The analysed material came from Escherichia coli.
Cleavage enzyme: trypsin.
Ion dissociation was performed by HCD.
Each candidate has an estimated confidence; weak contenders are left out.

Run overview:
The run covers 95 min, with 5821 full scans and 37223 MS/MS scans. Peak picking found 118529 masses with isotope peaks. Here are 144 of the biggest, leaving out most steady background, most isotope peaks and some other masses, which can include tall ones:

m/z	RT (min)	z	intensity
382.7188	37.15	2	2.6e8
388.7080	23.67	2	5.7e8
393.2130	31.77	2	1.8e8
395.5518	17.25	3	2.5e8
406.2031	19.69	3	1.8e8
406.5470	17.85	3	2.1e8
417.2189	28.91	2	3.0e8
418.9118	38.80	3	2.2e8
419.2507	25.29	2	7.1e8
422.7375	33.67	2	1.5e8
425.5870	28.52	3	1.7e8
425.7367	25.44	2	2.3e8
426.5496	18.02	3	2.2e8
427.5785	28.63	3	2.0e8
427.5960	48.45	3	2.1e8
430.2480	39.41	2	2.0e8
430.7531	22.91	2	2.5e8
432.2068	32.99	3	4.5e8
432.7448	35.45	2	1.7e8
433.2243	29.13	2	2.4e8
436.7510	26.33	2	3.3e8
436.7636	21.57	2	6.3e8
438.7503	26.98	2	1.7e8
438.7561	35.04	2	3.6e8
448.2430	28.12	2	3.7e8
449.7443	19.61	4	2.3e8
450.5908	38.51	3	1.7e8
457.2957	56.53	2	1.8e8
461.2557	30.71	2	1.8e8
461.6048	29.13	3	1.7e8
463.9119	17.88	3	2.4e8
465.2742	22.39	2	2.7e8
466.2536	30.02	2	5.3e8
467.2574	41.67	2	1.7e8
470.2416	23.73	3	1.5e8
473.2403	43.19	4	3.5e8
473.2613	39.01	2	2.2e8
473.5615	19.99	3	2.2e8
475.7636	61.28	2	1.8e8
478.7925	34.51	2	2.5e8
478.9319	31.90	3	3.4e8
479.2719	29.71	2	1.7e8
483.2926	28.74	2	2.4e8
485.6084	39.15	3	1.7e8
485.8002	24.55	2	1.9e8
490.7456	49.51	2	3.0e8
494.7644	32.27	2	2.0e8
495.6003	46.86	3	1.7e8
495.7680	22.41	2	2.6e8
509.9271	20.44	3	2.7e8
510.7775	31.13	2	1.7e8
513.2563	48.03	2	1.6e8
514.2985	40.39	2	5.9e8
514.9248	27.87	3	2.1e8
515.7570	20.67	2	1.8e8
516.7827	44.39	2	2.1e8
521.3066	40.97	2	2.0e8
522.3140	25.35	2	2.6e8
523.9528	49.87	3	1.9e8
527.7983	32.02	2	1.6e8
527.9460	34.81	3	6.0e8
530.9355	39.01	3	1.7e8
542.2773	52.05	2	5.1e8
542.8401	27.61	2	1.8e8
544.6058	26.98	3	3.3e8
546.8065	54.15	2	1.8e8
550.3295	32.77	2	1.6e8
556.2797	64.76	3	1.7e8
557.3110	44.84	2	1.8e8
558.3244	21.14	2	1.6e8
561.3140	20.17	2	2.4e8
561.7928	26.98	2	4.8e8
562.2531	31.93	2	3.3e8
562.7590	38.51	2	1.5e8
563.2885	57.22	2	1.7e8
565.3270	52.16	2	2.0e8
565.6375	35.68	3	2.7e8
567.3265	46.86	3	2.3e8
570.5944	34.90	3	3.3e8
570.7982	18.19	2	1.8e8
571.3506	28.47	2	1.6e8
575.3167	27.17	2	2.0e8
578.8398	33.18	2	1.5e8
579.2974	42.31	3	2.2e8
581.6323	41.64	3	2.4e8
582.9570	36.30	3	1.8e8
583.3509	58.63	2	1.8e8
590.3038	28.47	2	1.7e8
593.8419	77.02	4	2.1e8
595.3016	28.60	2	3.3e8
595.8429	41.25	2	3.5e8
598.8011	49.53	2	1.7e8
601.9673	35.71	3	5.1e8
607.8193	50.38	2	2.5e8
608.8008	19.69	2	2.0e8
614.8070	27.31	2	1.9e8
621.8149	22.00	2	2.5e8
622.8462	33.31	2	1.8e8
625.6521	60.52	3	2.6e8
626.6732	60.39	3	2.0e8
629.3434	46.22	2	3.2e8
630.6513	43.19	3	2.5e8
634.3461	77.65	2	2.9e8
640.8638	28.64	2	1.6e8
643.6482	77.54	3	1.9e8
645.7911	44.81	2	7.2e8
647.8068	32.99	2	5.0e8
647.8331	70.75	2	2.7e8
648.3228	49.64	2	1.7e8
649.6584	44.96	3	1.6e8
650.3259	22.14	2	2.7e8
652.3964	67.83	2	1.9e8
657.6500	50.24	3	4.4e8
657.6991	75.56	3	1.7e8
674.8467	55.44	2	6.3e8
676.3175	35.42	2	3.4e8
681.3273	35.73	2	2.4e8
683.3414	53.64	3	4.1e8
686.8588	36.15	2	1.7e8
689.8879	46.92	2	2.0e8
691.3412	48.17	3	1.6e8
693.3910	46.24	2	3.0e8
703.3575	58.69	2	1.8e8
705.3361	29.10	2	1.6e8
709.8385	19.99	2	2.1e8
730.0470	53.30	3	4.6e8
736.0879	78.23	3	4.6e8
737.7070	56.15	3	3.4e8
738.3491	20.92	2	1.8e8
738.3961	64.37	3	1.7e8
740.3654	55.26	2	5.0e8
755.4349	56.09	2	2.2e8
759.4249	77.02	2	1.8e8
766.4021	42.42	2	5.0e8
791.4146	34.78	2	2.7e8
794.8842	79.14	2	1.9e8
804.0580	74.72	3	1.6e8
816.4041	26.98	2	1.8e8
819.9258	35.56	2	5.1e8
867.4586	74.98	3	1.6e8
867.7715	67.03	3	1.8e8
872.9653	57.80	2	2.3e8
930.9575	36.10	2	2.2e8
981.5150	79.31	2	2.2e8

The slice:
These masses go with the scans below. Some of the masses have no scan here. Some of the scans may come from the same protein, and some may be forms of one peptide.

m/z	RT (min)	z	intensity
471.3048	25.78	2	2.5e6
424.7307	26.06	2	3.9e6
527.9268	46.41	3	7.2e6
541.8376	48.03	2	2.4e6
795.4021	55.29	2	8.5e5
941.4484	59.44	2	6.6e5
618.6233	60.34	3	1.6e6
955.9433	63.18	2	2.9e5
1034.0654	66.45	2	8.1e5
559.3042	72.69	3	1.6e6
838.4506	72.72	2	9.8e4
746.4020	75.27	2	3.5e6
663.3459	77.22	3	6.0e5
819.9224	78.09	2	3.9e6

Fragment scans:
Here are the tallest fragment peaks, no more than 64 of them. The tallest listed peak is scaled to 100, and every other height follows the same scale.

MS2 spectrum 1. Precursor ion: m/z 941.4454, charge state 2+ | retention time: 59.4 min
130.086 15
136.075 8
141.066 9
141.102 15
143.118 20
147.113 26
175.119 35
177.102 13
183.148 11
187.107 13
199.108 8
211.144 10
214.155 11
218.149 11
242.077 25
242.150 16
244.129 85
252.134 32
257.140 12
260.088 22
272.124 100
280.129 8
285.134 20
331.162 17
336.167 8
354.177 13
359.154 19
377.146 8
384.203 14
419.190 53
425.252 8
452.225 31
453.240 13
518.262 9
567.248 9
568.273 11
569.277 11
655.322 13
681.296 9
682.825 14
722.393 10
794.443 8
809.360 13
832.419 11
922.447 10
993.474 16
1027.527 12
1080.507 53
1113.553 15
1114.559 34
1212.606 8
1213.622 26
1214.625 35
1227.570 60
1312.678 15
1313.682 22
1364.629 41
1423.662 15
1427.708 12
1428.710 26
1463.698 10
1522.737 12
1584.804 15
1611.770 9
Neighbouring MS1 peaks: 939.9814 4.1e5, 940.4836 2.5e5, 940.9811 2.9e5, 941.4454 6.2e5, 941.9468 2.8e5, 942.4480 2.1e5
Matched peaks:
m/z 175.119: y1
m/z 452.225: y3
m/z 567.248: y4
m/z 681.296: y5
m/z 809.360: y6
m/z 922.447: y7
m/z 993.474: y8
m/z 1080.507: y9
m/z 1227.570: y10
m/z 1364.629: y11
m/z 682.825: y11++
m/z 1463.698: y12
m/z 272.124: b2
m/z 419.190: b3
m/z 518.262: b4
m/z 655.322: b5
m/z 244.129: a2
m/z 214.155: internal IQ-CO
m/z 242.150: internal IQ
m/z 257.140: internal HF-CO
m/z 285.134: internal HF
m/z 384.203: internal FVH
m/z 136.075: imm. Y
Peptide candidates:
#1 [+57.0215]-DVFVHFSAIQNDNYR (70%)
Source protein: Cold shock-like protein CspB (cspB, P36995), if the peptide is right

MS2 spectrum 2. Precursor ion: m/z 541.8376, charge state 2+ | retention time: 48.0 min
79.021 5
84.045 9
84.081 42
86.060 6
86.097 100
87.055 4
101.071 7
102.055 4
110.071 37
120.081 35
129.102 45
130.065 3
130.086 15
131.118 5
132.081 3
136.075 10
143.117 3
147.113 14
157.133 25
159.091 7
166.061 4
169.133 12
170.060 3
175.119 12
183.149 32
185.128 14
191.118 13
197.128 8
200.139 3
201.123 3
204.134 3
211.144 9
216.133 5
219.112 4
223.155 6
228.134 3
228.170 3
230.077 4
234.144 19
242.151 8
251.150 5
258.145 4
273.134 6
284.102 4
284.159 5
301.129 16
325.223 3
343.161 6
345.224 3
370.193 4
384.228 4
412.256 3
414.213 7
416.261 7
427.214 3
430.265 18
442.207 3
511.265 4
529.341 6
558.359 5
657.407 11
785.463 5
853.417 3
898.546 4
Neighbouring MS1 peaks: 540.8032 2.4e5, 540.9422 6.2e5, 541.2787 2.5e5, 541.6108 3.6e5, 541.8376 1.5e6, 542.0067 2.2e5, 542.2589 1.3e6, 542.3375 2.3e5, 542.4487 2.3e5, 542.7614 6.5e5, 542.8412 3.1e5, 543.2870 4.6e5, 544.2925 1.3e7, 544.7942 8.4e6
Matched peaks:
m/z 175.119: y1
m/z 345.224: y3
m/z 416.261: y4
m/z 529.341: y5
m/z 657.407: y6
m/z 785.463: y7
m/z 898.546: y8
m/z 185.128: b2
m/z 157.133: a2
m/z 242.151: internal AAV
m/z 84.045: imm. Q-NH3
m/z 86.097: imm. L/I
m/z 101.071: imm. Q
Peptide candidates:
#1 AILQQIAAVR (99%)
Source protein: Transcriptional repressor FrmR (frmR, Q8X5J3)

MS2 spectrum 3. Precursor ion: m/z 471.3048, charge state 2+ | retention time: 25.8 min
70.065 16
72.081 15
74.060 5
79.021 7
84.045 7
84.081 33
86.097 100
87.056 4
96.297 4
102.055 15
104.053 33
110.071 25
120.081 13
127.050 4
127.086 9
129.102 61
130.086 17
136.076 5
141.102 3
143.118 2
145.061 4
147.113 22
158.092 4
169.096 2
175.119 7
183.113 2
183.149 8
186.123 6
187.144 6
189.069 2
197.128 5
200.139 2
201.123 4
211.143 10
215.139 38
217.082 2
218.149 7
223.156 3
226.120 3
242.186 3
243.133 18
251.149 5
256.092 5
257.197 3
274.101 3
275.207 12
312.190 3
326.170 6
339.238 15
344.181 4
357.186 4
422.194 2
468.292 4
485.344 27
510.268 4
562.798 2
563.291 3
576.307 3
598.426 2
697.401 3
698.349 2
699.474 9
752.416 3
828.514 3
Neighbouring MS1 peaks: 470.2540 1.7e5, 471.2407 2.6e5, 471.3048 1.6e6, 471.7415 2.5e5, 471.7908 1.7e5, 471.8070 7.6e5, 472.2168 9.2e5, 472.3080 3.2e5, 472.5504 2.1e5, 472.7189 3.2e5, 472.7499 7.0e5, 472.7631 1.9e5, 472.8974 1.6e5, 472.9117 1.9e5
Matched peaks:
m/z 147.113: y1
m/z 275.207: y2
m/z 485.344: y4
m/z 598.426: y5
m/z 699.474: y6
m/z 828.514: y7
m/z 243.133: b2
m/z 344.181: b3
m/z 129.102: y1-H2O
m/z 130.086: y1-NH3
m/z 257.197: y2-H2O
m/z 326.170: b3-H2O
m/z 215.139: a2
m/z 183.149: internal LP-CO
m/z 211.143: internal LP
m/z 242.186: internal LK
m/z 312.190: internal TLP
m/z 339.238: internal PLK
m/z 70.065: imm. P
m/z 74.060: imm. T
m/z 84.045: imm. E-H2O
m/z 84.081: imm. K-NH3
m/z 86.097: imm. L/I
m/z 102.055: imm. E
Peptide candidates:
#1 LETLPLKK (99%)
Source protein: Periplasmic beta-glucosidase (bglX, P33363)

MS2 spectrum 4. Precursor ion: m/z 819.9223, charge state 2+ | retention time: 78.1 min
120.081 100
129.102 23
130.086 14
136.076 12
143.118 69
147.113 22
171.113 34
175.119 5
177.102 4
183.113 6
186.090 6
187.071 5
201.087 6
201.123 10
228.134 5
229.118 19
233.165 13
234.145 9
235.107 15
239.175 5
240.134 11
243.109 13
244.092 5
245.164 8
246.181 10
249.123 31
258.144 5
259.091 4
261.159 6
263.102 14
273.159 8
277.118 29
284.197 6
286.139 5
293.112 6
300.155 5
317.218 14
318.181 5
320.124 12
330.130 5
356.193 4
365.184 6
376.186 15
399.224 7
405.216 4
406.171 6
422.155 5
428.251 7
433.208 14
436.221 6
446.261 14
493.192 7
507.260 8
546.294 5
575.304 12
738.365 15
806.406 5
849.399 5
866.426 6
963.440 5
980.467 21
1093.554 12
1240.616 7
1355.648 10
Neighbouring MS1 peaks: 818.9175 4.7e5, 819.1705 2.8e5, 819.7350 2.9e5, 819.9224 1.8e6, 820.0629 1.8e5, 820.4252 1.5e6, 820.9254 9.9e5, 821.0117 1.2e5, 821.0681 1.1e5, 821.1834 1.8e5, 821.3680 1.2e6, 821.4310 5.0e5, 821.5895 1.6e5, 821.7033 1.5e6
Matched peaks:
m/z 147.113: y1
m/z 246.181: y2
m/z 317.218: y3
m/z 446.261: y4
m/z 575.304: y5
m/z 738.365: y6
m/z 866.426: y7
m/z 980.467: y8
m/z 1093.554: y9
m/z 1240.616: y10
m/z 1355.648: y11
m/z 171.113: b2
m/z 284.197: b3
m/z 399.224: b4
m/z 546.294: b5
m/z 129.102: y1-H2O
m/z 130.086: y1-NH3
m/z 428.251: y4-H2O
m/z 849.399: y7-NH3
m/z 963.440: y8-NH3
m/z 143.118: a2
m/z 201.087: internal EA
m/z 201.123: internal ID-CO
m/z 228.134: internal LN
m/z 229.118: internal ID
m/z 233.165: internal FL-CO
m/z 235.107: internal DF-CO
m/z 243.109: internal NQ
m/z 259.091: internal EE
m/z 261.159: internal FL
m/z 263.102: internal DF
m/z 293.112: internal YE
m/z 300.155: internal EAV
m/z 330.130: internal EEA
m/z 356.193: internal LNQ
m/z 376.186: internal IDF
m/z 406.171: internal NQY
m/z 422.155: internal YEE
m/z 493.192: internal YEEA
m/z 120.081: imm. F
m/z 136.076: imm. Y
Peptide candidates:
#1 GIIDFLNQYEEAVK (99%)
Source protein: Periplasmic beta-glucosidase (bglX, P33363)

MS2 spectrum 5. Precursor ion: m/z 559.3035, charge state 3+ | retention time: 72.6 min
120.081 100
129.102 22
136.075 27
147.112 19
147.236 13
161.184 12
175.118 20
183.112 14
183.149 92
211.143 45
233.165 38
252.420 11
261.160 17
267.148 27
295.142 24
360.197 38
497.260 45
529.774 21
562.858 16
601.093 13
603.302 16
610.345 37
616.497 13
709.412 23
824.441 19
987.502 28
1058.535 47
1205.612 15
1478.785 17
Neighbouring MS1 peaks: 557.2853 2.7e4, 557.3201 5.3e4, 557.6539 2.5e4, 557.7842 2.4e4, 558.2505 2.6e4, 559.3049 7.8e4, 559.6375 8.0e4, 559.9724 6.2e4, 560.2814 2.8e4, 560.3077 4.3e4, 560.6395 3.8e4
Matched peaks:
m/z 175.118: y1
m/z 360.197: y3
m/z 497.260: y4
m/z 610.345: y5
m/z 709.412: y6
m/z 824.441: y7
m/z 987.502: y8
m/z 1058.535: y9
m/z 529.774: y9++
m/z 1205.612: y10
m/z 603.302: y10++
m/z 211.143: b2
m/z 183.149: a2
m/z 233.165: internal LF-CO
m/z 261.160: internal LF
m/z 267.148: internal FF-CO
m/z 295.142: internal FF
m/z 120.081: imm. F
m/z 136.075: imm. Y
Peptide candidates:
#1 IPLFFAYDVLHGQR (99%)
Source protein: Periplasmic beta-glucosidase (bglX, P33363)

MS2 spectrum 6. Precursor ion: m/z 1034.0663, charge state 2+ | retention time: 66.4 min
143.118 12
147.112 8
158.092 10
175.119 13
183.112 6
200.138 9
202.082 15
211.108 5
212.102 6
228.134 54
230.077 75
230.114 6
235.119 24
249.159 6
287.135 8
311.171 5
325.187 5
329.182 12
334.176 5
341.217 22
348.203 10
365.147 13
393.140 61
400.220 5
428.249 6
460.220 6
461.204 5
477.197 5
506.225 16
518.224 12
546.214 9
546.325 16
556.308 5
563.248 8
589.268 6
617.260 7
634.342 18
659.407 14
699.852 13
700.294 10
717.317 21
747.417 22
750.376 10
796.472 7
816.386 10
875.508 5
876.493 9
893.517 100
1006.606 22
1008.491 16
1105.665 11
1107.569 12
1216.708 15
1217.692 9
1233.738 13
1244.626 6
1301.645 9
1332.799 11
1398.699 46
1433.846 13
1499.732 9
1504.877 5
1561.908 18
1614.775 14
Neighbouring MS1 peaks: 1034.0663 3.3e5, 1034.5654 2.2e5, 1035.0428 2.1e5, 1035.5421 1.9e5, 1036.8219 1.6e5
Matched peaks:
m/z 147.112: y1
m/z 546.325: y5
m/z 659.407: y6
m/z 796.472: y7
m/z 893.517: y8
m/z 1006.606: y9
m/z 1105.665: y10
m/z 1233.738: y11
m/z 1332.799: y12
m/z 1433.846: y13
m/z 1504.877: y14
m/z 1561.908: y15
m/z 230.077: b2
m/z 393.140: b3
m/z 506.225: b4
m/z 563.248: b5
m/z 428.249: y4-NH3
m/z 875.508: y8-H2O
m/z 876.493: y8-NH3
m/z 1216.708: y11-NH3
m/z 717.317: b7-H2O
m/z 816.386: b8-H2O
m/z 202.082: a2
m/z 365.147: a3
m/z 200.138: internal VQ-CO
m/z 212.102: internal GAT-H2O
m/z 228.134: internal VQ
m/z 230.114: internal GAT
m/z 235.119: internal PH
m/z 287.135: internal TNA
m/z 311.171: internal TVQ-H2O
m/z 329.182: internal TVQ
m/z 334.176: internal YLG
m/z 341.217: internal QVI
m/z 348.203: internal IPH
m/z 400.220: internal ATVQ
Peptide candidates:
#1 [+57.0215]-GDYLGATVQVIPHITNAIK (70%)
Source protein: CTP synthase (pyrG, P0A7E7), if the peptide is right

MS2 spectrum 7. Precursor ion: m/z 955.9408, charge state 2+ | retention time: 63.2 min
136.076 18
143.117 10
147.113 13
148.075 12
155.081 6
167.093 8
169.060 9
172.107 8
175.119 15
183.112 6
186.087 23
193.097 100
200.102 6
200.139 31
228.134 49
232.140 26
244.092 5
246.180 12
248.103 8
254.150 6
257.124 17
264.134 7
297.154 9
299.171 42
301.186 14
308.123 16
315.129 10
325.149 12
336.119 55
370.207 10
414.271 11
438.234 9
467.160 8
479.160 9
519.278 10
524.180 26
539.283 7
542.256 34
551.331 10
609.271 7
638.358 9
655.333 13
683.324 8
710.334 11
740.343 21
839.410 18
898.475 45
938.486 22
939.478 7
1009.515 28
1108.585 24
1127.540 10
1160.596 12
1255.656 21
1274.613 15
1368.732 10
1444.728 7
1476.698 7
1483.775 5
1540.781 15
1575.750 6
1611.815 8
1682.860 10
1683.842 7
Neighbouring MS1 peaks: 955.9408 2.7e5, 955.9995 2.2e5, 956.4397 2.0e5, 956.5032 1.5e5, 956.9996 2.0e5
Matched peaks:
m/z 147.113: y1
m/z 301.186: y3
m/z 414.271: y4
m/z 551.331: y5
m/z 638.358: y6
m/z 898.475: y8
m/z 1127.540: y10
m/z 1274.613: y11
m/z 1444.728: y13
m/z 1575.750: y14
m/z 336.119: b2
m/z 467.160: b3
m/z 524.180: b4
m/z 193.097: a1
m/z 308.123: a2
m/z 136.076: imm. Y
Peptide candidates:
#1 [+57.0215]-YDMGLFNDPYSHLGPK (70%)
Source protein: Periplasmic beta-glucosidase (bglX, P33363), if the peptide is right

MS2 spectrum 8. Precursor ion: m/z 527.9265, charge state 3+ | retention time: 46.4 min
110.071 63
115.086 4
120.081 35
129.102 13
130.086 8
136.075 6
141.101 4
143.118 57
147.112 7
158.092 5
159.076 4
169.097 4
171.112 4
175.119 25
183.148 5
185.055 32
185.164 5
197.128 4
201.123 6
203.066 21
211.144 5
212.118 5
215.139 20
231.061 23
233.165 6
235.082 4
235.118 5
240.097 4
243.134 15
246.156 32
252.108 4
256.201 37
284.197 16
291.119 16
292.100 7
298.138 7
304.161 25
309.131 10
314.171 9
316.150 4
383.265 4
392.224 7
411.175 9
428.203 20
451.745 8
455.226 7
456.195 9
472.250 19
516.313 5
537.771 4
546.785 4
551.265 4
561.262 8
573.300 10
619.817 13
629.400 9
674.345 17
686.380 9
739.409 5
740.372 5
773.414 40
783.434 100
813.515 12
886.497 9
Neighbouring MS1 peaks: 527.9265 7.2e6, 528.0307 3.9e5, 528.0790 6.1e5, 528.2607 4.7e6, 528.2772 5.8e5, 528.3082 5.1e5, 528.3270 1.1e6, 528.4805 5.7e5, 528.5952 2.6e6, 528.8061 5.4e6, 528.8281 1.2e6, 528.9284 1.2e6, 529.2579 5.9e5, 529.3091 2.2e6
Matched peaks:
m/z 175.119: y1
m/z 246.156: y2
m/z 472.250: y4
m/z 573.300: y5
m/z 686.380: y6
m/z 783.434: y7
m/z 392.224: y7++
m/z 619.817: y11++
m/z 231.061: b2
m/z 158.092: y1-NH3
m/z 455.226: y4-NH3
m/z 451.745: y8-H2O++
m/z 537.771: y10-NH3++
m/z 203.066: a2
m/z 316.150: a3
m/z 183.148: internal PL-CO
m/z 197.128: internal LT-H2O
m/z 211.144: internal PL
m/z 215.139: internal LT
m/z 235.118: internal HP
m/z 252.108: internal NH
m/z 298.138: internal PEA
m/z 309.131: internal GNH
m/z 456.195: internal FGNH
m/z 110.071: imm. H
m/z 120.081: imm. F
Peptide candidates:
#1 DDLFGNHPLTPEAR (99%)
Source protein: Periplasmic beta-glucosidase (bglX, P33363)

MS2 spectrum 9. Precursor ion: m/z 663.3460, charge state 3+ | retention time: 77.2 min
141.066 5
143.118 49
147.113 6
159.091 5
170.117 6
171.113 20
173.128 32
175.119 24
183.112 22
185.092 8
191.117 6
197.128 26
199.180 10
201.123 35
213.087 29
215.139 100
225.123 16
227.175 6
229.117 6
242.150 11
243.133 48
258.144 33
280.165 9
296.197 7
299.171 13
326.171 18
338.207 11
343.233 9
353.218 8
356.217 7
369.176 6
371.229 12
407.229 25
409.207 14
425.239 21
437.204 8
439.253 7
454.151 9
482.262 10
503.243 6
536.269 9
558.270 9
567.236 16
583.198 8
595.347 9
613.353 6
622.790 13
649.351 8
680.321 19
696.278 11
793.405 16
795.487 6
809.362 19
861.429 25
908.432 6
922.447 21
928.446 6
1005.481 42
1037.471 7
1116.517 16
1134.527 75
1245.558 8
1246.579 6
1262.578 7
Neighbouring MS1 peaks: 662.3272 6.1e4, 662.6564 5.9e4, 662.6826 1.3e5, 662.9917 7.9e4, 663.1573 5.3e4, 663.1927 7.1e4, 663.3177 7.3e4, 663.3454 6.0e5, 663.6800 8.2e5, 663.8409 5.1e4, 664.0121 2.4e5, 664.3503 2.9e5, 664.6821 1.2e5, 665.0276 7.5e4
Matched peaks:
m/z 175.119: y1
m/z 583.198: y2
m/z 696.278: y3
m/z 809.362: y4
m/z 922.447: y5
m/z 1037.471: y6
m/z 1134.527: y7
m/z 1262.578: y8
m/z 243.133: b2
m/z 356.217: b3
m/z 613.353: b6
m/z 1116.517: y7-H2O
m/z 1245.558: y8-NH3
m/z 622.790: y8-H2O++
m/z 225.123: b2-H2O
m/z 338.207: b3-H2O
m/z 425.239: b4-H2O
m/z 595.347: b6-H2O
m/z 215.139: a2
m/z 258.144: internal SIG
m/z 299.171: internal GIQ
m/z 326.171: internal PDI
m/z 371.229: internal LSIG
m/z 439.253: internal PDIL
Peptide candidates:
#1 ELLSIGIQPDILIC[+305.0682]R (90%)
Source protein: CTP synthase (pyrG, P0A7E7)

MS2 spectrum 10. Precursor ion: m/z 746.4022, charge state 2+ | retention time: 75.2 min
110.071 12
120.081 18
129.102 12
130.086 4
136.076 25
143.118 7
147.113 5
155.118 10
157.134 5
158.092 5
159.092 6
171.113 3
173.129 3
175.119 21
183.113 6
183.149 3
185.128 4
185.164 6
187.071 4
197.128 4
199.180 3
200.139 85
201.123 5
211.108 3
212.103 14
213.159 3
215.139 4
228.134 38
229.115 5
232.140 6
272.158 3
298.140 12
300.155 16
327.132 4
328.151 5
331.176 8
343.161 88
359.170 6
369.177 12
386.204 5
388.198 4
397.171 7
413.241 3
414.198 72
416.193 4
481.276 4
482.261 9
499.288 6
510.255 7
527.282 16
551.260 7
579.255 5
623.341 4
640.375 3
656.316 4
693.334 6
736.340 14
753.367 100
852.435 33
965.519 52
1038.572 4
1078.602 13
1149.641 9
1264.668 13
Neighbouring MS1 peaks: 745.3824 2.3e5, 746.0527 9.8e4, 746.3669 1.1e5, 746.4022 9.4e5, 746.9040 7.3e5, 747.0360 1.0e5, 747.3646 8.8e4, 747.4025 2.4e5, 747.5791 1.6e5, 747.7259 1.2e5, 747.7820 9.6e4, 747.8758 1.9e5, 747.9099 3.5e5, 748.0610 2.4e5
Matched peaks:
m/z 175.119: y1
m/z 656.316: y6
m/z 753.367: y7
m/z 852.435: y8
m/z 965.519: y9
m/z 1078.602: y10
m/z 1149.641: y11
m/z 1264.668: y12
m/z 228.134: b2
m/z 343.161: b3
m/z 414.198: b4
m/z 527.282: b5
m/z 158.092: y1-NH3
m/z 736.340: y7-NH3
m/z 200.139: a2
m/z 386.204: a4
m/z 499.288: a5
m/z 157.134: internal AI-CO
m/z 185.128: internal AI
m/z 185.164: internal LV-CO
m/z 187.071: internal DA
m/z 197.128: internal VP
m/z 212.103: internal PGG
m/z 213.159: internal LV
m/z 300.155: internal LDA
m/z 359.170: internal PGGF
m/z 413.241: internal LDAI
m/z 416.193: internal PGGFG
m/z 579.255: internal PGGFGY
m/z 120.081: imm. F
m/z 136.076: imm. Y
Peptide candidates:
#1 [+57.0215]-GLDAILVPGGFGYR (60%)
Source protein: CTP synthase (pyrG, P0A7E7), if the peptide is right

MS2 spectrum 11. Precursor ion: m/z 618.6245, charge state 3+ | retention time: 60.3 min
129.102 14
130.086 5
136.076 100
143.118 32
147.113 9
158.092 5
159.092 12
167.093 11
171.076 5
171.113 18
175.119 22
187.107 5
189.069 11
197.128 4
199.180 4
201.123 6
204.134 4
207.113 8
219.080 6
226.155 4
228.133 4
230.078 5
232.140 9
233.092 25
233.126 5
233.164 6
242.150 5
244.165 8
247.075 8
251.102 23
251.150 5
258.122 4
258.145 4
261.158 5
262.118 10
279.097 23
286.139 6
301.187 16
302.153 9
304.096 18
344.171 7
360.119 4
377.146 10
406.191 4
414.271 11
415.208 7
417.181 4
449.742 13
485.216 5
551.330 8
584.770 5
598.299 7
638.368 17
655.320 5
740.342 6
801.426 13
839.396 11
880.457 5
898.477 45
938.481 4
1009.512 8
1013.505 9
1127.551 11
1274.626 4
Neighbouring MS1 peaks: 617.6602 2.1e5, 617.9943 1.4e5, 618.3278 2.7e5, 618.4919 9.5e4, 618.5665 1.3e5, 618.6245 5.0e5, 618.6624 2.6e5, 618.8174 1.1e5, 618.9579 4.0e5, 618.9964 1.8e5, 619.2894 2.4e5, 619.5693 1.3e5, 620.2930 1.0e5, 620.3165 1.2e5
Matched peaks:
m/z 147.113: y1
m/z 244.165: y2
m/z 301.187: y3
m/z 414.271: y4
m/z 551.330: y5
m/z 638.368: y6
m/z 801.426: y7
m/z 898.477: y8
m/z 449.742: y8++
m/z 1013.505: y9
m/z 1127.551: y10
m/z 1274.626: y11
m/z 279.097: b2
m/z 129.102: y1-H2O
m/z 130.086: y1-NH3
m/z 226.155: y2-H2O
m/z 251.102: a2
m/z 143.118: internal GL-CO
m/z 171.113: internal GL
m/z 189.069: internal MG
m/z 219.080: internal DM-CO
m/z 230.078: internal ND
m/z 233.164: internal LF-CO
m/z 247.075: internal DM
m/z 251.150: internal HL
m/z 261.158: internal LF
m/z 262.118: internal FN
m/z 302.153: internal MGL
m/z 304.096: internal DMG
m/z 377.146: internal FND
m/z 417.181: internal DMGL
m/z 485.216: internal PYSH
m/z 598.299: internal PYSHL
m/z 655.320: internal PYSHLG
m/z 136.076: imm. Y
Peptide candidates:
#1 YDMGLFNDPYSHLGPK (99%)
Source protein: Periplasmic beta-glucosidase (bglX, P33363)

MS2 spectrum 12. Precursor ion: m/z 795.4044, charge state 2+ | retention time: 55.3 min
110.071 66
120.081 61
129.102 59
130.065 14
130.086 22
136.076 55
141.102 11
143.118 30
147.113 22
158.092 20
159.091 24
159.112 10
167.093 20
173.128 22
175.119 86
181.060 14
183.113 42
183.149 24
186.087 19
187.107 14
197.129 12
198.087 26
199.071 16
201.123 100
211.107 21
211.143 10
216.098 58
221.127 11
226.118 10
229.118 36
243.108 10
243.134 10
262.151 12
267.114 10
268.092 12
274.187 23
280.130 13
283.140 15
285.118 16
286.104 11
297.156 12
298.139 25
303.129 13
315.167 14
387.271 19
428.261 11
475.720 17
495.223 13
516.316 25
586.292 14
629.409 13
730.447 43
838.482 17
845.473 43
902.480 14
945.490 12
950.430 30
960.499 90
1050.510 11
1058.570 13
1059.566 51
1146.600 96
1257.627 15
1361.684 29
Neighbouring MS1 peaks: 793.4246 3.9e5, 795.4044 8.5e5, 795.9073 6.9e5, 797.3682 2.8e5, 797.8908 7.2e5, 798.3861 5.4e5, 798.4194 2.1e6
Matched peaks:
m/z 175.119: y1
m/z 274.187: y2
m/z 387.271: y3
m/z 516.316: y4
m/z 730.447: y6
m/z 845.473: y7
m/z 960.499: y8
m/z 1059.566: y9
m/z 1146.600: y10
m/z 1361.684: y12
m/z 229.118: b2
m/z 158.092: y1-NH3
m/z 1257.627: y11-NH3
m/z 211.107: b2-H2O
m/z 298.139: b3-H2O
m/z 201.123: a2
m/z 159.112: internal VS-CO
m/z 187.107: internal VS
m/z 198.087: internal SQ-H2O
m/z 216.098: internal SQ
m/z 243.134: internal IE
m/z 285.118: internal SQS-H2O
m/z 297.156: internal VSQ-H2O
m/z 303.129: internal SQS
m/z 315.167: internal VSQ
Peptide candidates:
#1 EVSQSVDDTIELVR (99%)
Source protein: Transcriptional repressor FrmR (frmR, Q8X5J3)

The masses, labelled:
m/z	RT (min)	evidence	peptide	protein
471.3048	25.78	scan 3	LETLPLKK	bglX
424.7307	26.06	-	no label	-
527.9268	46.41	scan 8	DDLFGNHPLTPEAR	bglX
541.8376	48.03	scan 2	AILQQIAAVR	frmR
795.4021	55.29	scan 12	EVSQSVDDTIELVR	frmR
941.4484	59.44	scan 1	[+57.0215]-DVFVHFSAIQNDNYR (uncertain)	cspB, if the peptide is right
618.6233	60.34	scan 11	YDMGLFNDPYSHLGPK	bglX
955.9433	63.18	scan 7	[+57.0215]-YDMGLFNDPYSHLGPK (uncertain)	bglX, if the peptide is right
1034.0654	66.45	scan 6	[+57.0215]-GDYLGATVQVIPHITNAIK (uncertain)	pyrG, if the peptide is right
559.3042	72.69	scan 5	IPLFFAYDVLHGQR	bglX
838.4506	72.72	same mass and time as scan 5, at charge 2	IPLFFAYDVLHGQR	bglX
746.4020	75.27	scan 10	[+57.0215]-GLDAILVPGGFGYR (uncertain)	pyrG, if the peptide is right
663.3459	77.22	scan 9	ELLSIGIQPDILIC[+305.0682]R	pyrG
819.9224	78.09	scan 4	GIIDFLNQYEEAVK	bglX

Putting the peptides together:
- Scans 2 and 12: 2 peptides of Transcriptional repressor FrmR (frmR, Q8X5J3). These scans cover residues 37-46 and 74-87 of its 91 residues.
- Scans 3, 4, 5, 8 and 11: 5 peptides of Periplasmic beta-glucosidase (bglX, P33363). These scans cover residues 21-34, 104-117, 354-369, 402-409 and 469-482 of its 765 residues. Scan 7 may belong here too.